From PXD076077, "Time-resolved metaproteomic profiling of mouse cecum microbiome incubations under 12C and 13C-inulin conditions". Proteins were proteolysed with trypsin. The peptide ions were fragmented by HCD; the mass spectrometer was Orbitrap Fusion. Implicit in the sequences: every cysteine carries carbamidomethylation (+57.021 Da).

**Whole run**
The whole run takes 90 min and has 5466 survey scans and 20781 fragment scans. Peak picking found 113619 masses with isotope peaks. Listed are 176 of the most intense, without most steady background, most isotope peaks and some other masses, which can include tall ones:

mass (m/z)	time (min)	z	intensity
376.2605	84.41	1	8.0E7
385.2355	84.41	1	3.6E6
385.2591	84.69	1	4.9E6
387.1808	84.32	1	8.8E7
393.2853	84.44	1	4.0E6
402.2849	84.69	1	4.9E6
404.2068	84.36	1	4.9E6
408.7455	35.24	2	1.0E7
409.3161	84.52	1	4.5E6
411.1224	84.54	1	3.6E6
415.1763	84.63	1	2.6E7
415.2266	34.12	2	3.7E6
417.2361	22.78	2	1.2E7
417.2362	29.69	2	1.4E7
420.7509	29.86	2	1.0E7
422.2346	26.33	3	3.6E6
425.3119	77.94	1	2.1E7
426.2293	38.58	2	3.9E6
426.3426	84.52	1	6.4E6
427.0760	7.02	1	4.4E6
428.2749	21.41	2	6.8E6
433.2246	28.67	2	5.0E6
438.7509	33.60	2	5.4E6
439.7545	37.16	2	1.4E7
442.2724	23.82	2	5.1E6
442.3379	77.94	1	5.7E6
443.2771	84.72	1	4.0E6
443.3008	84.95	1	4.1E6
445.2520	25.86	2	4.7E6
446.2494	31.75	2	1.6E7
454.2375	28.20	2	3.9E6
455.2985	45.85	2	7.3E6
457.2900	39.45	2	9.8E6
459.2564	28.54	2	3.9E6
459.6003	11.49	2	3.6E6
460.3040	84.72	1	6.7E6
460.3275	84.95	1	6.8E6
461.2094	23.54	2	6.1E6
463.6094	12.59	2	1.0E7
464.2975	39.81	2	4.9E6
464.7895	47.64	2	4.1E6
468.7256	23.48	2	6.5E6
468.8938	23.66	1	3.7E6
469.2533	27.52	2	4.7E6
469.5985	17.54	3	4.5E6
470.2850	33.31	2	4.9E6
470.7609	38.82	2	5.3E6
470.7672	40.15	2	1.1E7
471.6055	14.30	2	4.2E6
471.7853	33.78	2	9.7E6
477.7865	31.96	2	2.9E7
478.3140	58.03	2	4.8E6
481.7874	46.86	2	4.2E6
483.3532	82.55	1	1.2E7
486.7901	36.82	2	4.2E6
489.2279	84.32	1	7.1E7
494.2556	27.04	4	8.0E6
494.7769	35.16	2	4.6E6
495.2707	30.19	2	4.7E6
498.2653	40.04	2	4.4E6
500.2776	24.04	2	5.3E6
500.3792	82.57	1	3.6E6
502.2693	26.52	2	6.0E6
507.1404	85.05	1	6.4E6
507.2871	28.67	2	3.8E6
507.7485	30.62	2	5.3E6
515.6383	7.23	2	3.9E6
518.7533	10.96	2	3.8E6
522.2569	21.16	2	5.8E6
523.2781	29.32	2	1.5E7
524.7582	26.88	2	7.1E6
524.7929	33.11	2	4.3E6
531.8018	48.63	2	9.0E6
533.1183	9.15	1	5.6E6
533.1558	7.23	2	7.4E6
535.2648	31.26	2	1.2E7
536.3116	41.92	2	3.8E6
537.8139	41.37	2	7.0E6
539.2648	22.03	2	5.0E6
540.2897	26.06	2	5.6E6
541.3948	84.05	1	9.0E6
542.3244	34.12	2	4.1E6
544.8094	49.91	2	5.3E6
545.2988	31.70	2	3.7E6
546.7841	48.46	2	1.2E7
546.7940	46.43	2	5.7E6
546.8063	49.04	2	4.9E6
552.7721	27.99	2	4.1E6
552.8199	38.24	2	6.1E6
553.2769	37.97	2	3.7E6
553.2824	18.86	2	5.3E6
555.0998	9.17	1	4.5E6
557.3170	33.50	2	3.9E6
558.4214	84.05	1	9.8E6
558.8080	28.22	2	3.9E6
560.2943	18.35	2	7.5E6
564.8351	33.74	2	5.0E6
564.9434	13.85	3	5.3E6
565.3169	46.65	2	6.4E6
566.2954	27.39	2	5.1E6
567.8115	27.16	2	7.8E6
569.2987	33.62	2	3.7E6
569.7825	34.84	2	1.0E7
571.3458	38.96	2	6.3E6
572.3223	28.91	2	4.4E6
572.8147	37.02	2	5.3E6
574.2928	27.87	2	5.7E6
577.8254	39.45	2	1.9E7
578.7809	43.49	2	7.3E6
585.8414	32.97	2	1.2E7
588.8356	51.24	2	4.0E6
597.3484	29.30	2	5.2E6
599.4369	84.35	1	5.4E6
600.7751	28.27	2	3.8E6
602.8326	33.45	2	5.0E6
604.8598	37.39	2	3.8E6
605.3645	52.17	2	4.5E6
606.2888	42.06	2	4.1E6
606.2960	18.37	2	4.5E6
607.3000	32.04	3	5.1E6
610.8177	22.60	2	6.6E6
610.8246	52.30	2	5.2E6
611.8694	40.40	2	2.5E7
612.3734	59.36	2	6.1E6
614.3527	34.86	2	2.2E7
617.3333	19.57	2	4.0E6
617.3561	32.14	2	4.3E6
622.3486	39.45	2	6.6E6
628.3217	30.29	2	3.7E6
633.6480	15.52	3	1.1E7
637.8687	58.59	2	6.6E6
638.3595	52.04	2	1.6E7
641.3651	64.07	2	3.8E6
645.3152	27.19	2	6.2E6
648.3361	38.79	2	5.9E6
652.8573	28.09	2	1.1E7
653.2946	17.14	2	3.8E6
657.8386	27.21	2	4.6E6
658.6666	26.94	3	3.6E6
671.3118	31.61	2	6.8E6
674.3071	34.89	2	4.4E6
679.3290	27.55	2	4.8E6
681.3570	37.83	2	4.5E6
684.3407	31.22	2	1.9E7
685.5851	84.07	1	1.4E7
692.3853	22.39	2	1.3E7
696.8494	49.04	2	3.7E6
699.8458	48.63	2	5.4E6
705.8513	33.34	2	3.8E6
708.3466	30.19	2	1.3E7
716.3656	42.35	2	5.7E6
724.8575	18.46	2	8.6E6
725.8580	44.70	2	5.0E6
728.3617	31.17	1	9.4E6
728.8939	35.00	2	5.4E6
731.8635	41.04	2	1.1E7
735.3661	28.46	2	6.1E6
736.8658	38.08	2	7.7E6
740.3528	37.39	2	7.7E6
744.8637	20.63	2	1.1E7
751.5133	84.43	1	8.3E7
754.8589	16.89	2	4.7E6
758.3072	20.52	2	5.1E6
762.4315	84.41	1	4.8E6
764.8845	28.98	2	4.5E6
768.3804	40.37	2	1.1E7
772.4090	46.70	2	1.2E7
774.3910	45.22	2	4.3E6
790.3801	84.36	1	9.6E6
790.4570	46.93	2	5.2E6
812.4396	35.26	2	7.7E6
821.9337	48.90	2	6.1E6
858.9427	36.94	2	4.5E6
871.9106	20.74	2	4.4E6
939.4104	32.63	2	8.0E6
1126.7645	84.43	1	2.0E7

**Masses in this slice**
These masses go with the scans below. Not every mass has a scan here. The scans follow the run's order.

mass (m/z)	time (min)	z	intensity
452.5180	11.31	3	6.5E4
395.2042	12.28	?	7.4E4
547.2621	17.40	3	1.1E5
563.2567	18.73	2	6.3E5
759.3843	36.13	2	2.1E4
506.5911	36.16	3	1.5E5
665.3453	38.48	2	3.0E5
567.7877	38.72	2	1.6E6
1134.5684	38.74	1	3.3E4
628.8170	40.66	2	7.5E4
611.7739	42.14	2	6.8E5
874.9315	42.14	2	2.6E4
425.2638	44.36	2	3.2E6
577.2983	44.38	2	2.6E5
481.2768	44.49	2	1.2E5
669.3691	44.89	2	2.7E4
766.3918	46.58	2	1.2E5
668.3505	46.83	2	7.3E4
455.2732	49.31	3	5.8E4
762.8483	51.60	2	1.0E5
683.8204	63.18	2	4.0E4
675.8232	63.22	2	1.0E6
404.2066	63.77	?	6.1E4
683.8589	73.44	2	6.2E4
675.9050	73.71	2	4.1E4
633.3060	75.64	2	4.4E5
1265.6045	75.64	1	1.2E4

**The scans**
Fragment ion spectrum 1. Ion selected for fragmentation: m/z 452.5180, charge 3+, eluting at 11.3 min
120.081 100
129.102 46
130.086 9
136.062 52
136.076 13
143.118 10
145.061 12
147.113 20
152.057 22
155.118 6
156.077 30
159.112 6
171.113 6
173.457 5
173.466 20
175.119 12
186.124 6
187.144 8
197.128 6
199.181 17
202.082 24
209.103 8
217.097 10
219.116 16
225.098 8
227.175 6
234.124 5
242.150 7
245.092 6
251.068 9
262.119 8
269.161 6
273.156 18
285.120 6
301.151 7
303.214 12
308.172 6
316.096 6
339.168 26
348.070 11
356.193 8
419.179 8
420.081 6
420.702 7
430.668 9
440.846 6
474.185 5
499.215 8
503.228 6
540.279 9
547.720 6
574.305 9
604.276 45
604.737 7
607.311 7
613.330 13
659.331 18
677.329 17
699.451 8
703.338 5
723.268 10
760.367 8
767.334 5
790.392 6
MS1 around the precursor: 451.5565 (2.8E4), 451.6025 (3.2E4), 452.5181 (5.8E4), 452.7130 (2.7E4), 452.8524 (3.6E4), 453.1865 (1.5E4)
Interpretation: FNFSHGDHEEH, fairly confident
Ions assigned:
120.081 100 Imm-F
129.102 46 ?
130.086 9 ?
136.062 52 ?
136.076 13 ?
143.118 10 ?
145.061 12 ?
147.113 20 ?
152.057 22 ?
155.118 6 ?
156.077 30 y1
159.112 6 ?
171.113 6 ?
173.457 5 ?
173.466 20 ?
175.119 12 ?
186.124 6 ?
187.144 8 ?
197.128 6 ?
199.181 17 ?
202.082 24 ?
209.103 8 ?
217.097 10 ?
219.116 16 ?
225.098 8 ?
227.175 6 ?
234.124 5 a2
242.150 7 ?
245.092 6 b2-NH3
251.068 9 ?
262.119 8 b2
269.161 6 ?
273.156 18 ?
285.120 6 y2
301.151 7 ?
303.214 12 ?
308.172 6 ?
316.096 6 ?
339.168 26 ?
348.070 11 ?
356.193 8 ?
419.179 8 ?
420.081 6 ?
420.702 7 ?
430.668 9 y7++
440.846 6 ?
474.185 5 y8++
499.215 8 ?
503.228 6 ?
540.279 9 ?
547.720 6 y9++
574.305 9 ?
604.276 45 ?
604.737 7 y10++
607.311 7 ?
613.330 13 ?
659.331 18 ?
677.329 17 ?
699.451 8 ?
703.338 5 ?
723.268 10 y6
760.367 8 ?
767.334 5 ?
790.392 6 ?

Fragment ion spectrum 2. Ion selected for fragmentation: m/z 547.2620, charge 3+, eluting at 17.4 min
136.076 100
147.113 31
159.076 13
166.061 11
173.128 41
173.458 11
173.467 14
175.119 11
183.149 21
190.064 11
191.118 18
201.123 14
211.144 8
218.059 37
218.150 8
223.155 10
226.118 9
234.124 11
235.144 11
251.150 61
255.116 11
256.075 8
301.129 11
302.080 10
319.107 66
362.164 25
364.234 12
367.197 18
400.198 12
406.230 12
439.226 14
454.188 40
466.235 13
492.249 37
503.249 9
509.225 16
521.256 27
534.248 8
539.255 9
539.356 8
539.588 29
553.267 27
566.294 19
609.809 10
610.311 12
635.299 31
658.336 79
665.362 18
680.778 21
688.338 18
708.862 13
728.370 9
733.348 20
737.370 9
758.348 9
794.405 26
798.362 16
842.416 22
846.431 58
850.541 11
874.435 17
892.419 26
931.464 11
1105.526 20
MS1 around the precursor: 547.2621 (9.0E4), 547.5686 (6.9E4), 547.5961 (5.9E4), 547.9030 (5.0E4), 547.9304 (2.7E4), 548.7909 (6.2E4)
Interpretation: YVHLGTGNYNDSTAK, confident
Ions assigned:
136.076 100 Imm-Y
147.113 31 y1
159.076 13 ?
166.061 11 ?
173.128 41 ?
173.458 11 ?
173.467 14 ?
175.119 11 ?
183.149 21 ?
190.064 11 ?
191.118 18 ?
201.123 14 y2-NH3
211.144 8 ?
218.059 37 ?
218.150 8 y2
223.155 10 ?
226.118 9 ?
234.124 11 ?
235.144 11 a2
251.150 61 ?
255.116 11 ?
256.075 8 ?
301.129 11 ?
302.080 10 ?
319.107 66 ?
362.164 25 ?
364.234 12 ?
367.197 18 ?
400.198 12 b3
406.230 12 y4
439.226 14 ?
454.188 40 ?
466.235 13 ?
492.249 37 ?
503.249 9 ?
509.225 16 ?
521.256 27 y5
534.248 8 ?
539.255 9 ?
539.356 8 ?
539.588 29 ?
553.267 27 ?
566.294 19 ?
609.809 10 ?
610.311 12 ?
635.299 31 y6
658.336 79 ?
665.362 18 ?
680.778 21 ?
688.338 18 ?
708.862 13 ?
728.370 9 b7
733.348 20 ?
737.370 9 ?
758.348 9 ?
794.405 26 ?
798.362 16 y7
842.416 22 b8
846.431 58 ?
850.541 11 ?
874.435 17 ?
892.419 26 ?
931.464 11 ?
1105.526 20 ?

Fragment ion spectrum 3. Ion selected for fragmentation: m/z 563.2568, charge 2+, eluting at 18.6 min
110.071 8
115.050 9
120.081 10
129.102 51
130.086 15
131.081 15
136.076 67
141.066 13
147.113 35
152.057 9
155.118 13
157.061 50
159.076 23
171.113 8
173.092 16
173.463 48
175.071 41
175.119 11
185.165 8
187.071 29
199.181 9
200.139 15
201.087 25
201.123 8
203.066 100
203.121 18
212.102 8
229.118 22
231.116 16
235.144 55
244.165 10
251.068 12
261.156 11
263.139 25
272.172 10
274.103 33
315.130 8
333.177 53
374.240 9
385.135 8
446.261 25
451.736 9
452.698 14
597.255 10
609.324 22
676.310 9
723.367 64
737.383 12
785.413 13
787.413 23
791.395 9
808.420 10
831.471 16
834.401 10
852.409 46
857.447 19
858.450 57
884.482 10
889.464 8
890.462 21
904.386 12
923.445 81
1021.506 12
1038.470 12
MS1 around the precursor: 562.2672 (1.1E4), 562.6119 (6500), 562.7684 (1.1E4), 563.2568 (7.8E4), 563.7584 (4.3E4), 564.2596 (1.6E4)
Interpretation: SDAENYLGEK, confident
Ions assigned:
110.071 8 ?
115.050 9 ?
120.081 10 ?
129.102 51 y1-H2O
130.086 15 y1-NH3
131.081 15 ?
136.076 67 Imm-Y
141.066 13 ?
147.113 35 y1
152.057 9 ?
155.118 13 ?
157.061 50 ?
159.076 23 int. DA-CO
171.113 8 int. LG
173.092 16 int. AE-CO
173.463 48 ?
175.071 41 a2
175.119 11 ?
185.165 8 ?
187.071 29 int. DA
199.181 9 ?
200.139 15 ?
201.087 25 int. AE
201.123 8 ?
203.066 100 b2
203.121 18 ?
212.102 8 ?
229.118 22 ?
231.116 16 ?
235.144 55 ?
244.165 10 ?
251.068 12 ?
261.156 11 ?
263.139 25 ?
272.172 10 ?
274.103 33 b3
315.130 8 int. AEN
333.177 53 y3
374.240 9 ?
385.135 8 b4-H2O
446.261 25 y4
451.736 9 ?
452.698 14 ?
597.255 10 ?
609.324 22 y5
676.310 9 ?
723.367 64 y6
737.383 12 ?
785.413 13 ?
787.413 23 ?
791.395 9 ?
808.420 10 ?
831.471 16 ?
834.401 10 y7-H2O
852.409 46 y7
857.447 19 ?
858.450 57 ?
884.482 10 ?
889.464 8 ?
890.462 21 ?
904.386 12 ?
923.445 81 y8
1021.506 12 ?
1038.470 12 y9

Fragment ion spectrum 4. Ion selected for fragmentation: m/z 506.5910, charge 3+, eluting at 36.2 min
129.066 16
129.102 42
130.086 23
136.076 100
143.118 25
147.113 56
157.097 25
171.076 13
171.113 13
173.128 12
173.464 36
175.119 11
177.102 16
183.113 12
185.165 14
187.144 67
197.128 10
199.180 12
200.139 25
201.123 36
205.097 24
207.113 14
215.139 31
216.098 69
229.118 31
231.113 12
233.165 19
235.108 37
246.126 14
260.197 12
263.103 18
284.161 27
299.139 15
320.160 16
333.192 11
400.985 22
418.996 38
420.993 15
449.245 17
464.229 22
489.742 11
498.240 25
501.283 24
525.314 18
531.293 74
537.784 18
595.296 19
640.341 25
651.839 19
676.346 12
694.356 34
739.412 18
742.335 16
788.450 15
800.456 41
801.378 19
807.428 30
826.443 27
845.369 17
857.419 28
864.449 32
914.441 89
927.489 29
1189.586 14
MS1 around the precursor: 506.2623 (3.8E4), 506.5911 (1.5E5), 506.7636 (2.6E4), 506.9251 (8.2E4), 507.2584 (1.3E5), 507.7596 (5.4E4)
Interpretation: TNIDFTSVDHQIK, confident
Ions assigned:
129.066 16 ?
129.102 42 y1-H2O
130.086 23 y1-NH3
136.076 100 ?
143.118 25 ?
147.113 56 y1
157.097 25 ?
171.076 13 ?
171.113 13 ?
173.128 12 ?
173.464 36 ?
175.119 11 ?
177.102 16 ?
183.113 12 ?
185.165 14 ?
187.144 67 ?
197.128 10 ?
199.180 12 ?
200.139 25 ?
201.123 36 ?
205.097 24 ?
207.113 14 ?
215.139 31 ?
216.098 69 b2
229.118 31 ?
231.113 12 ?
233.165 19 ?
235.108 37 ?
246.126 14 ?
260.197 12 y2
263.103 18 ?
284.161 27 ?
299.139 15 ?
320.160 16 ?
333.192 11 ?
400.985 22 ?
418.996 38 ?
420.993 15 ?
449.245 17 ?
464.229 22 ?
489.742 11 ?
498.240 25 ?
501.283 24 ?
525.314 18 y4
531.293 74 ?
537.784 18 y9++
595.296 19 y10++
640.341 25 y5
651.839 19 y11++
676.346 12 ?
694.356 34 ?
739.412 18 y6
742.335 16 ?
788.450 15 ?
800.456 41 ?
801.378 19 ?
807.428 30 ?
826.443 27 y7
845.369 17 ?
857.419 28 ?
864.449 32 ?
914.441 89 ?
927.489 29 y8
1189.586 14 y10

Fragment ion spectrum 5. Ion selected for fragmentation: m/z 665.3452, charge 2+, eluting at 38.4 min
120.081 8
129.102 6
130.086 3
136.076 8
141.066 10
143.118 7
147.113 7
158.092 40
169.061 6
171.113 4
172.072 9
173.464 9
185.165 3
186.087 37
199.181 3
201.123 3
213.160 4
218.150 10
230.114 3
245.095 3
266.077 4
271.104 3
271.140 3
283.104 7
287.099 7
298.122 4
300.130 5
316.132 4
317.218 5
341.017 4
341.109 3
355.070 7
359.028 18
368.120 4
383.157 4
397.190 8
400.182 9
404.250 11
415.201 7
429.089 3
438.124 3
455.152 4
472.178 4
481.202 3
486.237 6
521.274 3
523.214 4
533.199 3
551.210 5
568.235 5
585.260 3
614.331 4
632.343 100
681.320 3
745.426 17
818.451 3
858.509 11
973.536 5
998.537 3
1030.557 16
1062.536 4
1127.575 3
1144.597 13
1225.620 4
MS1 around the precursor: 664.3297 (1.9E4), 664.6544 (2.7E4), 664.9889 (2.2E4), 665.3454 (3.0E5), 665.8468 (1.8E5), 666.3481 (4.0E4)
Interpretation: NANGDLIPMSVAK, confident
Ions assigned:
120.081 8 ?
129.102 6 y1-H2O
130.086 3 y1-NH3
136.076 8 ?
141.066 10 ?
143.118 7 int. VA-CO
147.113 7 y1
158.092 40 a2
169.061 6 b2-NH3
171.113 4 int. VA
172.072 9 int. NG
173.464 9 ?
185.165 3 ?
186.087 37 b2
199.181 3 ?
201.123 3 y2-NH3
213.160 4 ?
218.150 10 y2
230.114 3 ?
245.095 3 ?
266.077 4 ?
271.104 3 ?
271.140 3 ?
283.104 7 b3-NH3
287.099 7 int. NGD
298.122 4 int. PMS-H2O
300.130 5 b3
316.132 4 int. PMS
317.218 5 y3
341.017 4 ?
341.109 3 ?
355.070 7 ?
359.028 18 ?
368.120 4 ?
383.157 4 ?
397.190 8 ?
400.182 9 int. NGDL
404.250 11 y4
415.201 7 int. PMSV
429.089 3 ?
438.124 3 ?
455.152 4 b5-NH3
472.178 4 b5
481.202 3 ?
486.237 6 int. PMSVA
521.274 3 ?
523.214 4 ?
533.199 3 ?
551.210 5 ?
568.235 5 b6-NH3
585.260 3 b6
614.331 4 y6-H2O
632.343 100 y6
681.320 3 b7-NH3
745.426 17 y7
818.451 3 ?
858.509 11 y8
973.536 5 y9
998.537 3 ?
1030.557 16 y10
1062.536 4 ?
1127.575 3 y11-NH3
1144.597 13 y11
1225.620 4 ?

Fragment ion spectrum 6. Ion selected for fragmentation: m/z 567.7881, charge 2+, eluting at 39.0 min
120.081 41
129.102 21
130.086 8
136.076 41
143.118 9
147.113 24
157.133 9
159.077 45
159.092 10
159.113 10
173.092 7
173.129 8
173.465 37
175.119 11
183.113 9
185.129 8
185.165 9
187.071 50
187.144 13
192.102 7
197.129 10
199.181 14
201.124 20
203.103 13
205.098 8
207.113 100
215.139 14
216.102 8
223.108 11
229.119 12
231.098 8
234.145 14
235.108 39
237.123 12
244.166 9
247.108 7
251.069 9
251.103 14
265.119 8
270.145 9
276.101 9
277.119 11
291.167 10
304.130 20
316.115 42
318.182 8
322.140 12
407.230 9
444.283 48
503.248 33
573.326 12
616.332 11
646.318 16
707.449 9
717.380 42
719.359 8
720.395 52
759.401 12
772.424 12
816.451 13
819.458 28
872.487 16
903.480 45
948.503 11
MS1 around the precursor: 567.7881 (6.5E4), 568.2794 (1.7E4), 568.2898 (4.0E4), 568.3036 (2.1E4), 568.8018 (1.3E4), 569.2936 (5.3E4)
Interpretation: DAEVFEPLSK, confident
Ions assigned:
120.081 41 Imm-F
129.102 21 y1-H2O
130.086 8 y1-NH3
136.076 41 ?
143.118 9 ?
147.113 24 y1
157.133 9 ?
159.077 45 a2
159.092 10 ?
159.113 10 ?
173.092 7 ?
173.129 8 ?
173.465 37 ?
175.119 11 ?
183.113 9 ?
185.129 8 ?
185.165 9 ?
187.071 50 b2
187.144 13 ?
192.102 7 ?
197.129 10 ?
199.181 14 ?
201.124 20 ?
203.103 13 ?
205.098 8 ?
207.113 100 ?
215.139 14 ?
216.102 8 ?
223.108 11 ?
229.119 12 ?
231.098 8 ?
234.145 14 y2
235.108 39 ?
237.123 12 ?
244.166 9 ?
247.108 7 ?
251.069 9 ?
251.103 14 ?
265.119 8 ?
270.145 9 ?
276.101 9 ?
277.119 11 ?
291.167 10 ?
304.130 20 ?
316.115 42 b3
318.182 8 ?
322.140 12 ?
407.230 9 ?
444.283 48 y4
503.248 33 ?
573.326 12 y5
616.332 11 ?
646.318 16 ?
707.449 9 ?
717.380 42 ?
719.359 8 ?
720.395 52 y6
759.401 12 ?
772.424 12 ?
816.451 13 ?
819.458 28 y7
872.487 16 ?
903.480 45 ?
948.503 11 y8

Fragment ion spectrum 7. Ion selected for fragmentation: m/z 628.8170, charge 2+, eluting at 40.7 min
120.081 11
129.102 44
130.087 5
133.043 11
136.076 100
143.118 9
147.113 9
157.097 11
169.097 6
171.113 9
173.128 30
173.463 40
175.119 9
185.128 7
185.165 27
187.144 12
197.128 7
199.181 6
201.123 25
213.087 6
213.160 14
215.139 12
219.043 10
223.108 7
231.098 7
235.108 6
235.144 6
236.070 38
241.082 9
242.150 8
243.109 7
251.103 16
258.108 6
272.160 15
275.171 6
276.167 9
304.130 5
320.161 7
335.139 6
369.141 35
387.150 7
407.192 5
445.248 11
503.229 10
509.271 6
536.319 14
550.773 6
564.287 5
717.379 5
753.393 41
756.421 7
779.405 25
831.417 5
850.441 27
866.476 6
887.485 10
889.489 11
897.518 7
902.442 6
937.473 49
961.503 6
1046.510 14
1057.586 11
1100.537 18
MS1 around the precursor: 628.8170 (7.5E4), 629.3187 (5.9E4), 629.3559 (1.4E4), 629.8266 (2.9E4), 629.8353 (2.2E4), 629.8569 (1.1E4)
Interpretation: GVYSANEFLTR, confident
Ions assigned:
120.081 11 Imm-F
129.102 44 a2
130.087 5 ?
133.043 11 ?
136.076 100 Imm-Y
143.118 9 ?
147.113 9 ?
157.097 11 b2
169.097 6 ?
171.113 9 ?
173.128 30 ?
173.463 40 ?
175.119 9 y1
185.128 7 ?
185.165 27 ?
187.144 12 ?
197.128 7 ?
199.181 6 ?
201.123 25 ?
213.087 6 ?
213.160 14 ?
215.139 12 ?
219.043 10 ?
223.108 7 ?
231.098 7 ?
235.108 6 ?
235.144 6 ?
236.070 38 ?
241.082 9 ?
242.150 8 ?
243.109 7 ?
251.103 16 ?
258.108 6 ?
272.160 15 ?
275.171 6 ?
276.167 9 y2
304.130 5 ?
320.161 7 b3
335.139 6 ?
369.141 35 ?
387.150 7 ?
407.192 5 b4
445.248 11 ?
503.229 10 ?
509.271 6 ?
536.319 14 y4
550.773 6 y9++
564.287 5 ?
717.379 5 ?
753.393 41 ?
756.421 7 ?
779.405 25 y6
831.417 5 ?
850.441 27 y7
866.476 6 ?
887.485 10 ?
889.489 11 ?
897.518 7 ?
902.442 6 ?
937.473 49 y8
961.503 6 ?
1046.510 14 ?
1057.586 11 ?
1100.537 18 y9

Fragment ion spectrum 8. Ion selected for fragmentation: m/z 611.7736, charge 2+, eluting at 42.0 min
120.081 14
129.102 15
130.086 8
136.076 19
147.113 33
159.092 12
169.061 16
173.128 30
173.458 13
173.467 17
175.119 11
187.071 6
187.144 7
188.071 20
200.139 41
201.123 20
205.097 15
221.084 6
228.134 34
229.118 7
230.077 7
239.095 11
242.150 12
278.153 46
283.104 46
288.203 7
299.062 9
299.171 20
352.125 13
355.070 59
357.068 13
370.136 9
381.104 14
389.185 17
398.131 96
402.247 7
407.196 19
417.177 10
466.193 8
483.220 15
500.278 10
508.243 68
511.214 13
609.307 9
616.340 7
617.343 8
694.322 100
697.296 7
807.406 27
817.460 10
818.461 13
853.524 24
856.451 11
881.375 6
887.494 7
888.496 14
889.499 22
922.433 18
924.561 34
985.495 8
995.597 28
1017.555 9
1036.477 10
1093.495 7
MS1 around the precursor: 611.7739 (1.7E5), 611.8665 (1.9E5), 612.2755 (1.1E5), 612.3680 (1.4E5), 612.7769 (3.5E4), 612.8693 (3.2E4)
Interpretation: EGNDLWTEMK, confident
Ions assigned:
120.081 14 ?
129.102 15 y1-H2O
130.086 8 y1-NH3
136.076 19 ?
147.113 33 y1
159.092 12 Imm-W
169.061 16 b2-H2O
173.128 30 ?
173.458 13 ?
173.467 17 ?
175.119 11 ?
187.071 6 b2
187.144 7 ?
188.071 20 ?
200.139 41 ?
201.123 20 int. DL-CO
205.097 15 ?
221.084 6 ?
228.134 34 ?
229.118 7 int. DL
230.077 7 int. ND
239.095 11 ?
242.150 12 ?
278.153 46 y2
283.104 46 b3-H2O
288.203 7 ?
299.062 9 ?
299.171 20 ?
352.125 13 ?
355.070 59 ?
357.068 13 ?
370.136 9 ?
381.104 14 ?
389.185 17 y3-H2O
398.131 96 b4-H2O
402.247 7 ?
407.196 19 y3
417.177 10 int. WTE
466.193 8 ?
483.220 15 ?
500.278 10 ?
508.243 68 y4
511.214 13 b5-H2O
609.307 9 ?
616.340 7 ?
617.343 8 ?
694.322 100 y5
697.296 7 b6-H2O
807.406 27 y6
817.460 10 ?
818.461 13 ?
853.524 24 ?
856.451 11 ?
881.375 6 ?
887.494 7 ?
888.496 14 ?
889.499 22 ?
922.433 18 y7
924.561 34 ?
985.495 8 ?
995.597 28 ?
1017.555 9 ?
1036.477 10 y8
1093.495 7 y9
Probable second peptide in the scan: NLAAGANPIILR/2 at m/z 611.87, with y1 175.119, b2 228.134, y2 288.203, b3 299.171, y8 853.524, y9 924.561, y10 995.597

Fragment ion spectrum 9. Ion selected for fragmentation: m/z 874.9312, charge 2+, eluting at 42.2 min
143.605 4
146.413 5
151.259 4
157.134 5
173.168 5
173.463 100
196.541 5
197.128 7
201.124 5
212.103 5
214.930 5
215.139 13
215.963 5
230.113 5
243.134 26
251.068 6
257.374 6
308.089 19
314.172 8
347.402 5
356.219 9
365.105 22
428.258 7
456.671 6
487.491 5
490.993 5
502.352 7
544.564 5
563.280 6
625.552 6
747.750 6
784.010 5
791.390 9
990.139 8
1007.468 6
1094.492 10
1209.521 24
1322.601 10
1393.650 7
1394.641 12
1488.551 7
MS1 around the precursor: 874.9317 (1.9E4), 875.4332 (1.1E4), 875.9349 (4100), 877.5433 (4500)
Interpretation: ELIAIDSSEDLNNTSK, confident
Ions assigned:
143.605 4 ?
146.413 5 ?
151.259 4 ?
157.134 5 ?
173.168 5 ?
173.463 100 ?
196.541 5 ?
197.128 7 ?
201.124 5 ?
212.103 5 ?
214.930 5 ?
215.139 13 a2
215.963 5 ?
230.113 5 ?
243.134 26 b2
251.068 6 ?
257.374 6 ?
308.089 19 ?
314.172 8 ?
347.402 5 ?
356.219 9 b3
365.105 22 ?
428.258 7 ?
456.671 6 ?
487.491 5 ?
490.993 5 ?
502.352 7 ?
544.564 5 ?
563.280 6 y5
625.552 6 ?
747.750 6 ?
784.010 5 ?
791.390 9 y7
990.139 8 ?
1007.468 6 y9
1094.492 10 y10
1209.521 24 y11
1322.601 10 y12
1393.650 7 y13
1394.641 12 ?
1488.551 7 ?

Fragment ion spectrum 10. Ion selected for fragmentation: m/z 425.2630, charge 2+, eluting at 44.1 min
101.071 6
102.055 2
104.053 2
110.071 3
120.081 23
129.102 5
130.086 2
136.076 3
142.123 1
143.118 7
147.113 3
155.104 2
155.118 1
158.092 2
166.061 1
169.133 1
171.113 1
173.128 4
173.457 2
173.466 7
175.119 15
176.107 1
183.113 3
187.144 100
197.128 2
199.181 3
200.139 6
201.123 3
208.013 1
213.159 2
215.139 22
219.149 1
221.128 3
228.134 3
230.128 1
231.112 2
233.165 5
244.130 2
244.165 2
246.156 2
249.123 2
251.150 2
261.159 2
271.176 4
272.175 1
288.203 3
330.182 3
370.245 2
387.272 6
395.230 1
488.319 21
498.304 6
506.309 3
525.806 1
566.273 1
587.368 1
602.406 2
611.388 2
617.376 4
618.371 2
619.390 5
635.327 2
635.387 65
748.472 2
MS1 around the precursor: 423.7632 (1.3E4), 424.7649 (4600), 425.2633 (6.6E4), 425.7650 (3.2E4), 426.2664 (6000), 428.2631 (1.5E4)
Interpretation: no peptide assigned

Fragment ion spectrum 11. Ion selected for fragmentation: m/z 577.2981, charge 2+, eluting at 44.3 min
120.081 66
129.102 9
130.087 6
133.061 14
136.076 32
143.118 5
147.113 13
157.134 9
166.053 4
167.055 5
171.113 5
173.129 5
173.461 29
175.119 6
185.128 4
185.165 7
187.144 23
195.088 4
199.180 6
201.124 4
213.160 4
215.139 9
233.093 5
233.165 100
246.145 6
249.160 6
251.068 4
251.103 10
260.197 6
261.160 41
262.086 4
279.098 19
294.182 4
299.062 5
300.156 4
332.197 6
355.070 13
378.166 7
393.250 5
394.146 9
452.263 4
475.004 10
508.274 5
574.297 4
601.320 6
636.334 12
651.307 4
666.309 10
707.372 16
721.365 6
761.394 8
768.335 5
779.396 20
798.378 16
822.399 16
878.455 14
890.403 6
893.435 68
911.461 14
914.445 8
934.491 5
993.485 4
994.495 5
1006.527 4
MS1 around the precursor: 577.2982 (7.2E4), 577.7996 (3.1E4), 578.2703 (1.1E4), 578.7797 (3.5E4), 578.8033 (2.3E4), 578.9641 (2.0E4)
Interpretation: FLADAGADFVK, confident
Ions assigned:
120.081 66 Imm-F
129.102 9 y1-H2O
130.087 6 y1-NH3
133.061 14 ?
136.076 32 ?
143.118 5 ?
147.113 13 y1
157.134 9 int. LA-CO
166.053 4 ?
167.055 5 ?
171.113 5 ?
173.129 5 ?
173.461 29 ?
175.119 6 ?
185.128 4 int. LA
185.165 7 ?
187.144 23 ?
195.088 4 ?
199.180 6 ?
201.124 4 ?
213.160 4 ?
215.139 9 ?
233.093 5 ?
233.165 100 a2
246.145 6 ?
249.160 6 ?
251.068 4 ?
251.103 10 ?
260.197 6 ?
261.160 41 b2
262.086 4 ?
279.098 19 ?
294.182 4 ?
299.062 5 ?
300.156 4 int. LAD
332.197 6 b3
355.070 13 ?
378.166 7 ?
393.250 5 y3
394.146 9 ?
452.263 4 ?
475.004 10 ?
508.274 5 y4
574.297 4 ?
601.320 6 ?
636.334 12 y6
651.307 4 ?
666.309 10 ?
707.372 16 y7
721.365 6 ?
761.394 8 ?
768.335 5 ?
779.396 20 ?
798.378 16 ?
822.399 16 y8
878.455 14 ?
890.403 6 b9-H2O
893.435 68 y9
911.461 14 ?
914.445 8 ?
934.491 5 ?
993.485 4 ?
994.495 5 ?
1006.527 4 y10

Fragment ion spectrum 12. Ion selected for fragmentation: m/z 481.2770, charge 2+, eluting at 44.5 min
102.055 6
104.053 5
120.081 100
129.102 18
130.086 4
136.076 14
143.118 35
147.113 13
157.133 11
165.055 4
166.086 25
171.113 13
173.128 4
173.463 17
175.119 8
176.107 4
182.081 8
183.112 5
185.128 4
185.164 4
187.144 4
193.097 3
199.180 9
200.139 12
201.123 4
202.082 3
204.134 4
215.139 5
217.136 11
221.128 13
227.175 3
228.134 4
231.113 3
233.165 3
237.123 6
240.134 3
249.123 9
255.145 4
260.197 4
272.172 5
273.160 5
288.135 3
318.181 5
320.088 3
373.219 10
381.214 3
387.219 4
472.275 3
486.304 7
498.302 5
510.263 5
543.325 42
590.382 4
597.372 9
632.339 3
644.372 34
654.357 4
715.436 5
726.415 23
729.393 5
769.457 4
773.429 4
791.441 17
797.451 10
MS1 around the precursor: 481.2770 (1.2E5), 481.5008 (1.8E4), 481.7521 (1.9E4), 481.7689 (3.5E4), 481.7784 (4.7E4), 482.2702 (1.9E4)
Interpretation: GLFTGLTPR, confident
Ions assigned:
102.055 6 ?
104.053 5 ?
120.081 100 Imm-F
129.102 18 ?
130.086 4 ?
136.076 14 ?
143.118 35 a2
147.113 13 ?
157.133 11 ?
165.055 4 ?
166.086 25 ?
171.113 13 b2
173.128 4 ?
173.463 17 ?
175.119 8 y1
176.107 4 ?
182.081 8 ?
183.112 5 ?
185.128 4 ?
185.164 4 ?
187.144 4 int. LT-CO
193.097 3 ?
199.180 9 ?
200.139 12 ?
201.123 4 ?
202.082 3 ?
204.134 4 ?
215.139 5 int. LT
217.136 11 ?
221.128 13 int. FT-CO
227.175 3 ?
228.134 4 ?
231.113 3 int. FT-H2O
233.165 3 ?
237.123 6 ?
240.134 3 ?
249.123 9 int. FT
255.145 4 y2-NH3
260.197 4 ?
272.172 5 y2
273.160 5 ?
288.135 3 ?
318.181 5 b3
320.088 3 ?
373.219 10 y3
381.214 3 ?
387.219 4 y7-H2O++
472.275 3 parent-H2O++
486.304 7 y4
498.302 5 ?
510.263 5 ?
543.325 42 y5
590.382 4 ?
597.372 9 ?
632.339 3 ?
644.372 34 y6
654.357 4 ?
715.436 5 ?
726.415 23 ?
729.393 5 ?
769.457 4 ?
773.429 4 y7-H2O
791.441 17 y7
797.451 10 ?

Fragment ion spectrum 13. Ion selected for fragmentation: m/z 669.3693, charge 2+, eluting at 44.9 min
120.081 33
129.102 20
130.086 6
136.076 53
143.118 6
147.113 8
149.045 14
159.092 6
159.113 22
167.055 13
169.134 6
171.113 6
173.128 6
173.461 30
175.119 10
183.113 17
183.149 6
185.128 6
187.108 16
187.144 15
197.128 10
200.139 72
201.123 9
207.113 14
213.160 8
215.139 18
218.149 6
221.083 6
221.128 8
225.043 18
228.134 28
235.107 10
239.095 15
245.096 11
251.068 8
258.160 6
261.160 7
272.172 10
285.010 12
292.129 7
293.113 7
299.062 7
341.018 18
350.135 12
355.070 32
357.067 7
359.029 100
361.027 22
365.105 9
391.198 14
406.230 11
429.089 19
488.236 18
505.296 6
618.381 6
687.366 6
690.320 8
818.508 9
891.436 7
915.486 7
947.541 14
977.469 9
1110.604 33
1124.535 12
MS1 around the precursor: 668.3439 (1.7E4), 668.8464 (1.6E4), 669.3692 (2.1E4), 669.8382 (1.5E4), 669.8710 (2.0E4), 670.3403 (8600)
Interpretation: NLYETVIVTSAK, confident
Ions assigned:
120.081 33 ?
129.102 20 y1-H2O
130.086 6 y1-NH3
136.076 53 Imm-Y
143.118 6 ?
147.113 8 y1
149.045 14 ?
159.092 6 ?
159.113 22 ?
167.055 13 ?
169.134 6 ?
171.113 6 ?
173.128 6 ?
173.461 30 ?
175.119 10 ?
183.113 17 ?
183.149 6 ?
185.128 6 ?
187.108 16 ?
187.144 15 ?
197.128 10 ?
200.139 72 a2
201.123 9 y2-NH3
207.113 14 ?
213.160 8 ?
215.139 18 ?
218.149 6 y2
221.083 6 ?
221.128 8 ?
225.043 18 ?
228.134 28 b2
235.107 10 ?
239.095 15 ?
245.096 11 ?
251.068 8 ?
258.160 6 ?
261.160 7 ?
272.172 10 ?
285.010 12 ?
292.129 7 ?
293.113 7 ?
299.062 7 ?
341.018 18 ?
350.135 12 ?
355.070 32 ?
357.067 7 ?
359.029 100 ?
361.027 22 ?
365.105 9 ?
391.198 14 b3
406.230 11 y4
429.089 19 ?
488.236 18 ?
505.296 6 y5
618.381 6 y6
687.366 6 ?
690.320 8 ?
818.508 9 ?
891.436 7 ?
915.486 7 b8-NH3
947.541 14 y9
977.469 9 ?
1110.604 33 y10
1124.535 12 ?

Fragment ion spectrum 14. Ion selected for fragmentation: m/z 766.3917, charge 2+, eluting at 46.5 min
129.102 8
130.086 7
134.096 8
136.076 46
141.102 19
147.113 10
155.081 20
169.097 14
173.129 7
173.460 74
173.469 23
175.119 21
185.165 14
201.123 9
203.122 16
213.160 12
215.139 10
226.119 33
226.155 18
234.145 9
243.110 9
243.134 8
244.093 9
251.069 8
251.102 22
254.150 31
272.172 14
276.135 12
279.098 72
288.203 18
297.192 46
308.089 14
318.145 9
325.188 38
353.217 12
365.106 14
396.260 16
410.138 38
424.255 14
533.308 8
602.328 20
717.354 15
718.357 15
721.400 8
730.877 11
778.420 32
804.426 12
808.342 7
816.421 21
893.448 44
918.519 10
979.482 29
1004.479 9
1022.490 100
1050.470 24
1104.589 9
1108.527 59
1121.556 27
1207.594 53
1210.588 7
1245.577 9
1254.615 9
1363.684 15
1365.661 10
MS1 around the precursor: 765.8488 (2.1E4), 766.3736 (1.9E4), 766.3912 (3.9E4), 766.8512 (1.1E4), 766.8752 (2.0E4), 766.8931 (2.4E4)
Interpretation: APGVVEYVDANEIR, confident
Ions assigned:
129.102 8 ?
130.086 7 ?
134.096 8 ?
136.076 46 Imm-Y
141.102 19 a2
147.113 10 ?
155.081 20 ?
169.097 14 b2
173.129 7 ?
173.460 74 ?
173.469 23 ?
175.119 21 y1
185.165 14 ?
201.123 9 ?
203.122 16 ?
213.160 12 ?
215.139 10 ?
226.119 33 b3
226.155 18 ?
234.145 9 ?
243.110 9 ?
243.134 8 ?
244.093 9 ?
251.069 8 ?
251.102 22 ?
254.150 31 int. PGV
272.172 14 ?
276.135 12 ?
279.098 72 ?
288.203 18 y2
297.192 46 a4
308.089 14 ?
318.145 9 ?
325.188 38 b4
353.217 12 int. PGVV
365.106 14 ?
396.260 16 a5
410.138 38 ?
424.255 14 b5
533.308 8 ?
602.328 20 y5
717.354 15 y6
718.357 15 ?
721.400 8 ?
730.877 11 y13++
778.420 32 ?
804.426 12 ?
808.342 7 ?
816.421 21 y7
893.448 44 ?
918.519 10 ?
979.482 29 y8
1004.479 9 ?
1022.490 100 ?
1050.470 24 ?
1104.589 9 ?
1108.527 59 y9
1121.556 27 ?
1207.594 53 y10
1210.588 7 ?
1245.577 9 ?
1254.615 9 ?
1363.684 15 y12
1365.661 10 ?

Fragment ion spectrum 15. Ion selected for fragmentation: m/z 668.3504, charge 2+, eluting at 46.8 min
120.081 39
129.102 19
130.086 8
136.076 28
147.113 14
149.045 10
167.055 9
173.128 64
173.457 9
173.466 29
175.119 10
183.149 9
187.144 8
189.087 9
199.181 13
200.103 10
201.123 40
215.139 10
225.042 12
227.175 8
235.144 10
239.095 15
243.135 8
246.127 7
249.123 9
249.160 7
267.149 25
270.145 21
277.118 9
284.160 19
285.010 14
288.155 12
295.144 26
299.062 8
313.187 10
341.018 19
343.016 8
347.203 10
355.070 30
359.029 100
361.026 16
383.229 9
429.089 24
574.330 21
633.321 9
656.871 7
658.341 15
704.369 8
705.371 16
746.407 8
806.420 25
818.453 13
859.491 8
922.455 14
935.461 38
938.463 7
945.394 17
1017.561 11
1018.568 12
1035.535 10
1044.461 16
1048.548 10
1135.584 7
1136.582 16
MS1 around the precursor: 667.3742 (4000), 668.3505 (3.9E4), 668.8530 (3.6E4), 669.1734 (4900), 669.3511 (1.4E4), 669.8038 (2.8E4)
Interpretation: SLSIETMGGIATR, confident
Ions assigned:
120.081 39 ?
129.102 19 ?
130.086 8 ?
136.076 28 ?
147.113 14 ?
149.045 10 ?
167.055 9 ?
173.128 64 a2
173.457 9 ?
173.466 29 ?
175.119 10 y1
183.149 9 ?
187.144 8 ?
189.087 9 ?
199.181 13 ?
200.103 10 ?
201.123 40 b2
215.139 10 ?
225.042 12 ?
227.175 8 ?
235.144 10 ?
239.095 15 ?
243.135 8 ?
246.127 7 ?
249.123 9 ?
249.160 7 ?
267.149 25 ?
270.145 21 b3-H2O
277.118 9 ?
284.160 19 ?
285.010 14 ?
288.155 12 b3
295.144 26 ?
299.062 8 ?
313.187 10 ?
341.018 19 ?
343.016 8 ?
347.203 10 y3
355.070 30 ?
359.029 100 ?
361.026 16 ?
383.229 9 b4-H2O
429.089 24 ?
574.330 21 y6
633.321 9 ?
656.871 7 ?
658.341 15 ?
704.369 8 ?
705.371 16 y7
746.407 8 ?
806.420 25 y8
818.453 13 ?
859.491 8 ?
922.455 14 ?
935.461 38 y9
938.463 7 ?
945.394 17 ?
1017.561 11 ?
1018.568 12 ?
1035.535 10 ?
1044.461 16 ?
1048.548 10 y10
1135.584 7 y11
1136.582 16 ?

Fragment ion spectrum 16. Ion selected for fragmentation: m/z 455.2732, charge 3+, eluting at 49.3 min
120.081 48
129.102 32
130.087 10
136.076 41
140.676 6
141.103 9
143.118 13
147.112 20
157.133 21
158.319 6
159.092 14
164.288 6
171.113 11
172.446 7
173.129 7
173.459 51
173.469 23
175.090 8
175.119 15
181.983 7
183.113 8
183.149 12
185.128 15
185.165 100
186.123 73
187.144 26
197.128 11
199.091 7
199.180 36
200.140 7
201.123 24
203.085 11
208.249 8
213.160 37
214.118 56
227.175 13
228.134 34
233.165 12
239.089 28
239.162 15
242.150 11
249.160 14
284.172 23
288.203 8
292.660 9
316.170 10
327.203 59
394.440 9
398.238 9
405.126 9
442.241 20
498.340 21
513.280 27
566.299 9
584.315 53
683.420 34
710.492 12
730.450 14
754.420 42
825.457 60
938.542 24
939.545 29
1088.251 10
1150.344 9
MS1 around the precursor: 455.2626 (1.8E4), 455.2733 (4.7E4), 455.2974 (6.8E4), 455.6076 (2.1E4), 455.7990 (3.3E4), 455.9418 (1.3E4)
Interpretation: VINVLAGIAASAHK, tentative / VLNVLAGIAASAHK, tentative
Ions assigned (best match):
120.081 48 ?
129.102 32 y1-H2O
130.087 10 y1-NH3
136.076 41 ?
140.676 6 ?
141.103 9 ?
143.118 13 ?
147.112 20 y1
157.133 21 ?
158.319 6 ?
159.092 14 ?
164.288 6 ?
171.113 11 ?
172.446 7 ?
173.129 7 ?
173.459 51 ?
173.469 23 ?
175.090 8 ?
175.119 15 ?
181.983 7 ?
183.113 8 ?
183.149 12 ?
185.128 15 ?
185.165 100 a2
186.123 73 ?
187.144 26 ?
197.128 11 ?
199.091 7 ?
199.180 36 ?
200.140 7 ?
201.123 24 ?
203.085 11 ?
208.249 8 ?
213.160 37 b2
214.118 56 ?
227.175 13 ?
228.134 34 ?
233.165 12 ?
239.089 28 ?
239.162 15 ?
242.150 11 int. LAG
249.160 14 ?
284.172 23 y2
288.203 8 ?
292.660 9 y6++
316.170 10 ?
327.203 59 b3
394.440 9 ?
398.238 9 int. NVLA
405.126 9 ?
442.241 20 y4
498.340 21 ?
513.280 27 y5
566.299 9 y6-H2O
584.315 53 y6
683.420 34 ?
710.492 12 ?
730.450 14 ?
754.420 42 y8
825.457 60 y9
938.542 24 y10
939.545 29 ?
1088.251 10 ?
1150.344 9 ?

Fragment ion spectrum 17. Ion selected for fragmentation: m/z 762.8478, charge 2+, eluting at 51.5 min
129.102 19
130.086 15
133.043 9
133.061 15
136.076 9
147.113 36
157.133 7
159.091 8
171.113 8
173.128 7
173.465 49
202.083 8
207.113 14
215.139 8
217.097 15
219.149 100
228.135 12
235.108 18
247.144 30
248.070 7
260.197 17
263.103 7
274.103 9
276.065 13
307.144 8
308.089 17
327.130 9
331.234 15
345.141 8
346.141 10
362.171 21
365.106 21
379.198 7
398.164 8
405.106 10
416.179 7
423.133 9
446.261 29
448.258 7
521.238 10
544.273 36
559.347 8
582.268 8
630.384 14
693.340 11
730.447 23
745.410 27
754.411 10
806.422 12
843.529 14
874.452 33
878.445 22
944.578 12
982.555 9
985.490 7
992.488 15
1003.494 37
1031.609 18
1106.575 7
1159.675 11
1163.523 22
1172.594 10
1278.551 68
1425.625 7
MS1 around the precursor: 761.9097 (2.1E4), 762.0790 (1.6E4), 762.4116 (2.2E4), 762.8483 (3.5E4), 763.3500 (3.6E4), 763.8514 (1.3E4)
Interpretation: VFDCEEDAIDAIK, confident
Ions assigned:
129.102 19 y1-H2O
130.086 15 y1-NH3
133.043 9 Imm-C(cam)
133.061 15 ?
136.076 9 ?
147.113 36 y1
157.133 7 ?
159.091 8 ?
171.113 8 ?
173.128 7 ?
173.465 49 ?
202.083 8 ?
207.113 14 ?
215.139 8 ?
217.097 15 ?
219.149 100 a2
228.135 12 ?
235.108 18 int. FD-CO
247.144 30 b2
248.070 7 int. DC-CO
260.197 17 y2
263.103 7 int. FD
274.103 9 ?
276.065 13 int. DC
307.144 8 ?
308.089 17 ?
327.130 9 ?
331.234 15 y3
345.141 8 ?
346.141 10 ?
362.171 21 b3
365.106 21 ?
379.198 7 ?
398.164 8 ?
405.106 10 int. DCE
416.179 7 ?
423.133 9 int. FDC
446.261 29 y4
448.258 7 ?
521.238 10 ?
544.273 36 ?
559.347 8 y5
582.268 8 y10++
630.384 14 y6
693.340 11 ?
730.447 23 ?
745.410 27 y7
754.411 10 ?
806.422 12 ?
843.529 14 ?
874.452 33 y8
878.445 22 ?
944.578 12 ?
982.555 9 ?
985.490 7 y9-H2O
992.488 15 ?
1003.494 37 y9
1031.609 18 ?
1106.575 7 ?
1159.675 11 ?
1163.523 22 y10
1172.594 10 ?
1278.551 68 y11
1425.625 7 y12

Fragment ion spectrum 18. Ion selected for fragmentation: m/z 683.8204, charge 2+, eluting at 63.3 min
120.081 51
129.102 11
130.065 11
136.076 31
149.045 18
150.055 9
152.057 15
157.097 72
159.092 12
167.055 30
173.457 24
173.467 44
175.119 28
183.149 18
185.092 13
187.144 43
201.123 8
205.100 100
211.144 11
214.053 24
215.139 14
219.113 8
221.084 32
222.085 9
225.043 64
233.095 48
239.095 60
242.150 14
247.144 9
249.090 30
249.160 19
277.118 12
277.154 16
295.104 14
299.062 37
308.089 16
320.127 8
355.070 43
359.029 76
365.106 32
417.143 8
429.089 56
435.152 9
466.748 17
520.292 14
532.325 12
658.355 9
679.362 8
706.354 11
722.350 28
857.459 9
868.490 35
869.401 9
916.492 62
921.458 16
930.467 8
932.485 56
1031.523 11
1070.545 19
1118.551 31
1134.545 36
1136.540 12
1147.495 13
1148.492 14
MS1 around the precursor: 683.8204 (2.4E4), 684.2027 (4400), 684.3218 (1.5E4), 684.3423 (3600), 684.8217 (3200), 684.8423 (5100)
Interpretation: TMSDPIADM(ox)LTR, leaning
Ions assigned:
120.081 51 ?
129.102 11 ?
130.065 11 ?
136.076 31 ?
149.045 18 ?
150.055 9 ?
152.057 15 ?
157.097 72 ?
159.092 12 ?
167.055 30 ?
173.457 24 ?
173.467 44 ?
175.119 28 y1
183.149 18 ?
185.092 13 ?
187.144 43 ?
201.123 8 ?
205.100 100 a2
211.144 11 ?
214.053 24 ?
215.139 14 ?
219.113 8 ?
221.084 32 ?
222.085 9 ?
225.043 64 ?
233.095 48 b2
239.095 60 ?
242.150 14 ?
247.144 9 ?
249.090 30 ?
249.160 19 ?
277.118 12 ?
277.154 16 ?
295.104 14 ?
299.062 37 ?
308.089 16 ?
320.127 8 b3
355.070 43 ?
359.029 76 ?
365.106 32 ?
417.143 8 b4-H2O
429.089 56 ?
435.152 9 b4
466.748 17 y8++
520.292 14 ?
532.325 12 ?
658.355 9 y6-CH4SO
679.362 8 ?
706.354 11 ?
722.350 28 y6
857.459 9 ?
868.490 35 y8-CH4SO
869.401 9 ?
916.492 62 ?
921.458 16 ?
930.467 8 ?
932.485 56 y8
1031.523 11 ?
1070.545 19 y10-CH4SO
1118.551 31 ?
1134.545 36 y10
1136.540 12 ?
1147.495 13 ?
1148.492 14 ?

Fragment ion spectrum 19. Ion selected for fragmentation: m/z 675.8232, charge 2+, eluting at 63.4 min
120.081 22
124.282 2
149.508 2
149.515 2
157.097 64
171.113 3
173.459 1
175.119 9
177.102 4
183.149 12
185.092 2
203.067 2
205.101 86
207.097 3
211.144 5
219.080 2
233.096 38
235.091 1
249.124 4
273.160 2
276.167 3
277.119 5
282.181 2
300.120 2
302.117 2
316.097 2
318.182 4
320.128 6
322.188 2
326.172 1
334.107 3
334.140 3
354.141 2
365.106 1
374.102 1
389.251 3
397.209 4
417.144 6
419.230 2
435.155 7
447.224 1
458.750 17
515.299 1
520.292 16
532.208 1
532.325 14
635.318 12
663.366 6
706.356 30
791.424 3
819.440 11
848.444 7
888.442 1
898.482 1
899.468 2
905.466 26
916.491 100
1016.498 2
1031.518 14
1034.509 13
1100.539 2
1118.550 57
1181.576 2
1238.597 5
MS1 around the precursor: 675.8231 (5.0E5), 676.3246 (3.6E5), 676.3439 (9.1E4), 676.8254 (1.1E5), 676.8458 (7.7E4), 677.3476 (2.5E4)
Interpretation: TMSDPIADMLTR, confident
Ions assigned:
120.081 22 ?
124.282 2 ?
149.508 2 ?
149.515 2 ?
157.097 64 ?
171.113 3 ?
173.459 1 ?
175.119 9 y1
177.102 4 ?
183.149 12 int. PI-CO
185.092 2 ?
203.067 2 int. SD
205.101 86 a2
207.097 3 ?
211.144 5 int. PI
219.080 2 int. MS
233.096 38 b2
235.091 1 ?
249.124 4 ?
273.160 2 ?
276.167 3 y2
277.119 5 ?
282.181 2 int. PIA
300.120 2 int. SDP
302.117 2 b3-H2O
316.097 2 int. MSD-H2O
318.182 4 ?
320.128 6 b3
322.188 2 ?
326.172 1 int. DPI
334.107 3 int. MSD
334.140 3 ?
354.141 2 ?
365.106 1 ?
374.102 1 ?
389.251 3 y3
397.209 4 int. DPIA
417.144 6 b4-H2O
419.230 2 ?
435.155 7 b4
447.224 1 ?
458.750 17 y8++
515.299 1 ?
520.292 16 y4
532.208 1 b5
532.325 14 ?
635.318 12 y5
663.366 6 ?
706.356 30 y6
791.424 3 ?
819.440 11 y7
848.444 7 ?
888.442 1 ?
898.482 1 y8-H2O
899.468 2 y8-NH3
905.466 26 ?
916.491 100 y8
1016.498 2 ?
1031.518 14 y9
1034.509 13 ?
1100.539 2 y10-H2O
1118.550 57 y10
1181.576 2 ?
1238.597 5 ?
Probable second peptide in the scan: LGFEGGQMPLFR/2 at m/z 676.34, with b2 171.113, b3 318.182, y2 322.188, b4 447.224, y4 532.325, y5 663.366, y6 791.424, y7 848.444, y8 905.466, y9 1034.509, y10 1181.576, y11 1238.597

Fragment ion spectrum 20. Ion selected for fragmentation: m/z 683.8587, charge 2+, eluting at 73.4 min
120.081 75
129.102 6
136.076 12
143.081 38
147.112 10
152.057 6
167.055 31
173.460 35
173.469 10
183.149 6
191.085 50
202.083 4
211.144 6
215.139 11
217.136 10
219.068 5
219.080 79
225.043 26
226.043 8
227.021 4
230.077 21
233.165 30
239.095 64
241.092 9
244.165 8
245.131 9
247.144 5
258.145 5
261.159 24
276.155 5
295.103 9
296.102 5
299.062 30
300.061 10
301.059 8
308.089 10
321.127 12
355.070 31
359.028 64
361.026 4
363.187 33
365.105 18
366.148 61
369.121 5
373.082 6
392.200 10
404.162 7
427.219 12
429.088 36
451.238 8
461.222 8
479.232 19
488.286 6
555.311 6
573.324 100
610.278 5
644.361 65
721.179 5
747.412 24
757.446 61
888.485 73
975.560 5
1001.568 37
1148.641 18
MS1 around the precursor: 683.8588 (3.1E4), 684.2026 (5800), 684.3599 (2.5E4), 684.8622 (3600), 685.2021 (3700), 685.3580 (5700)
Interpretation: SMFLMLAPLSEK, confident
Ions assigned:
120.081 75 Imm-F
129.102 6 y1-H2O
136.076 12 ?
143.081 38 ?
147.112 10 y1
152.057 6 ?
167.055 31 ?
173.460 35 ?
173.469 10 ?
183.149 6 int. PL-CO
191.085 50 a2
202.083 4 ?
211.144 6 int. PL
215.139 11 ?
217.136 10 int. LM-CO
219.068 5 ?
219.080 79 b2
225.043 26 ?
226.043 8 ?
227.021 4 ?
230.077 21 ?
233.165 30 int. FL-CO
239.095 64 ?
241.092 9 ?
244.165 8 ?
245.131 9 int. LM
247.144 5 ?
258.145 5 y2-H2O
261.159 24 int. FL
276.155 5 y2
295.103 9 ?
296.102 5 ?
299.062 30 ?
300.061 10 ?
301.059 8 ?
308.089 10 ?
321.127 12 ?
355.070 31 ?
359.028 64 ?
361.026 4 ?
363.187 33 y3
365.105 18 ?
366.148 61 b3
369.121 5 ?
373.082 6 ?
392.200 10 int. MFL
404.162 7 ?
427.219 12 int. PLSE
429.088 36 ?
451.238 8 a4
461.222 8 b4-H2O
479.232 19 b4
488.286 6 ?
555.311 6 y5-H2O
573.324 100 y5
610.278 5 b5
644.361 65 y6
721.179 5 ?
747.412 24 ?
757.446 61 y7
888.485 73 y8
975.560 5 ?
1001.568 37 y9
1148.641 18 y10

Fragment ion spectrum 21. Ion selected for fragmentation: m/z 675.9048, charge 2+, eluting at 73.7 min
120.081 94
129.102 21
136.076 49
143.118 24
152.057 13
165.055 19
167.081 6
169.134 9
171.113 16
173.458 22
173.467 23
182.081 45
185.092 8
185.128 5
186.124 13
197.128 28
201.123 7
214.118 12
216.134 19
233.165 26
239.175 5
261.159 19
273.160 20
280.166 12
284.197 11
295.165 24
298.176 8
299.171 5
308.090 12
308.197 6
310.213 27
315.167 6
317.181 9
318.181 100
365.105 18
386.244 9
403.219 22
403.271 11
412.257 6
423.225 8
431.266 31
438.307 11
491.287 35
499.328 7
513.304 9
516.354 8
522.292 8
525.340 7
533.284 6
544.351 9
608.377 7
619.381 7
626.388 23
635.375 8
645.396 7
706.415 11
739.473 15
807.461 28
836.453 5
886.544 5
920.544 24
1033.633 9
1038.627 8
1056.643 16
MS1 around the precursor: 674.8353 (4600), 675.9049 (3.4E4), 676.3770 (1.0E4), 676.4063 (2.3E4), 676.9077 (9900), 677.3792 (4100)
Interpretation: GLFLLTSKPVIY, tentative / GLFLLTSKPVLY, tentative
Ions assigned (best match):
120.081 94 Imm-F
129.102 21 ?
136.076 49 Imm-Y
143.118 24 a2
152.057 13 ?
165.055 19 ?
167.081 6 ?
169.134 9 int. PV-CO
171.113 16 b2
173.458 22 ?
173.467 23 ?
182.081 45 y1
185.092 8 ?
185.128 5 ?
186.124 13 ?
197.128 28 int. PV
201.123 7 ?
214.118 12 ?
216.134 19 int. SK
233.165 26 int. LF-CO
239.175 5 ?
261.159 19 int. LF
273.160 20 ?
280.166 12 ?
284.197 11 ?
295.165 24 y2
298.176 8 ?
299.171 5 int. TSK-H2O
308.090 12 ?
308.197 6 ?
310.213 27 int. PVI
315.167 6 ?
317.181 9 int. TSK
318.181 100 b3
365.105 18 ?
386.244 9 ?
403.219 22 ?
403.271 11 a4
412.257 6 int. SKPV
423.225 8 ?
431.266 31 b4
438.307 11 int. KPVI
491.287 35 y4
499.328 7 ?
513.304 9 ?
516.354 8 a5
522.292 8 ?
525.340 7 ?
533.284 6 ?
544.351 9 b5
608.377 7 ?
619.381 7 y5
626.388 23 ?
635.375 8 ?
645.396 7 b6
706.415 11 y6
739.473 15 ?
807.461 28 y7
836.453 5 ?
886.544 5 ?
920.544 24 y8
1033.633 9 y9
1038.627 8 b10-H2O
1056.643 16 b10

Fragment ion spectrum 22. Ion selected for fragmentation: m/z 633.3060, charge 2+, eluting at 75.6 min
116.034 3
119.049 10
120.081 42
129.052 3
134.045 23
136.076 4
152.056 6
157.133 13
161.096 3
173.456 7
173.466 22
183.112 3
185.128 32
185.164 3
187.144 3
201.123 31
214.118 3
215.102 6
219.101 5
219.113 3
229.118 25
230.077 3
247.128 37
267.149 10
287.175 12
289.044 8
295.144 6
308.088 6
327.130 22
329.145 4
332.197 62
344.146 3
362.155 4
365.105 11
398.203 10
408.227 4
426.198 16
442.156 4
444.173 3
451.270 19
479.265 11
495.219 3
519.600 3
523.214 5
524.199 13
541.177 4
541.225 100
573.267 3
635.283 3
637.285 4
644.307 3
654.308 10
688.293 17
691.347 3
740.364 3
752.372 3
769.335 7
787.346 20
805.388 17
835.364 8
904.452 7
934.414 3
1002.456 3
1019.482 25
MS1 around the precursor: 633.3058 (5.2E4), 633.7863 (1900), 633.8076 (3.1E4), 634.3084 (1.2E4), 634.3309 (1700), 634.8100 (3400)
Interpretation: LAFFPDNVDLD, confident
Ions assigned:
116.034 3 y1-H2O
119.049 10 ?
120.081 42 Imm-F
129.052 3 ?
134.045 23 y1
136.076 4 ?
152.056 6 ?
157.133 13 a2
161.096 3 ?
173.456 7 ?
173.466 22 ?
183.112 3 ?
185.128 32 b2
185.164 3 ?
187.144 3 ?
201.123 31 ?
214.118 3 int. NV
215.102 6 int. VD
219.101 5 ?
219.113 3 int. AF
229.118 25 y2-H2O
230.077 3 int. DN
247.128 37 y2
267.149 10 int. FF-CO
287.175 12 ?
289.044 8 ?
295.144 6 int. FF
308.088 6 ?
327.130 22 int. PDN
329.145 4 int. DNV
332.197 62 b3
344.146 3 y3-H2O
362.155 4 y3
365.105 11 ?
398.203 10 ?
408.227 4 ?
426.198 16 int. PDNV
442.156 4 ?
444.173 3 int. DNVD
451.270 19 a4
479.265 11 b4
495.219 3 ?
519.600 3 ?
523.214 5 ?
524.199 13 ?
541.177 4 ?
541.225 100 int. PDNVD
573.267 3 ?
635.283 3 ?
637.285 4 ?
644.307 3 ?
654.308 10 int. PDNVDL
688.293 17 ?
691.347 3 b6
740.364 3 ?
752.372 3 ?
769.335 7 y7-H2O
787.346 20 y7
805.388 17 b7
835.364 8 ?
904.452 7 b8
934.414 3 y8
1002.456 3 b9-NH3
1019.482 25 b9

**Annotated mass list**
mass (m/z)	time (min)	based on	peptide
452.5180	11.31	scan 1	FNFSHGDHEEH
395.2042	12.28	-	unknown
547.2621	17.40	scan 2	YVHLGTGNYNDSTAK
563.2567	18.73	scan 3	SDAENYLGEK
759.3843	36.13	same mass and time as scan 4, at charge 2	TNIDFTSVDHQIK
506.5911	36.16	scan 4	TNIDFTSVDHQIK
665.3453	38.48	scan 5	NANGDLIPMSVAK
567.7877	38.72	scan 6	DAEVFEPLSK
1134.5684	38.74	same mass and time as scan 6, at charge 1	DAEVFEPLSK
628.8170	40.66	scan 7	GVYSANEFLTR
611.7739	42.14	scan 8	EGNDLWTEMK
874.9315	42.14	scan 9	ELIAIDSSEDLNNTSK
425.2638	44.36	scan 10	unknown
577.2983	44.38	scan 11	FLADAGADFVK
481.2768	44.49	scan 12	GLFTGLTPR
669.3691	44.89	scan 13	NLYETVIVTSAK
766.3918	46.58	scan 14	APGVVEYVDANEIR
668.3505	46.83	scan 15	SLSIETMGGIATR
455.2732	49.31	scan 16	VINVLAGIAASAHK (I or L uncertain)
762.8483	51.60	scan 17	VFDCEEDAIDAIK
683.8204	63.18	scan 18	TMSDPIADM(ox)LTR (uncertain)
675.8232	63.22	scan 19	TMSDPIADMLTR
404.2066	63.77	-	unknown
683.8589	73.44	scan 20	SMFLMLAPLSEK
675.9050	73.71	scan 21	GLFLLTSKPVIY (I or L uncertain)
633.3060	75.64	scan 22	LAFFPDNVDLD
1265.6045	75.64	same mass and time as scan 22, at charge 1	LAFFPDNVDLD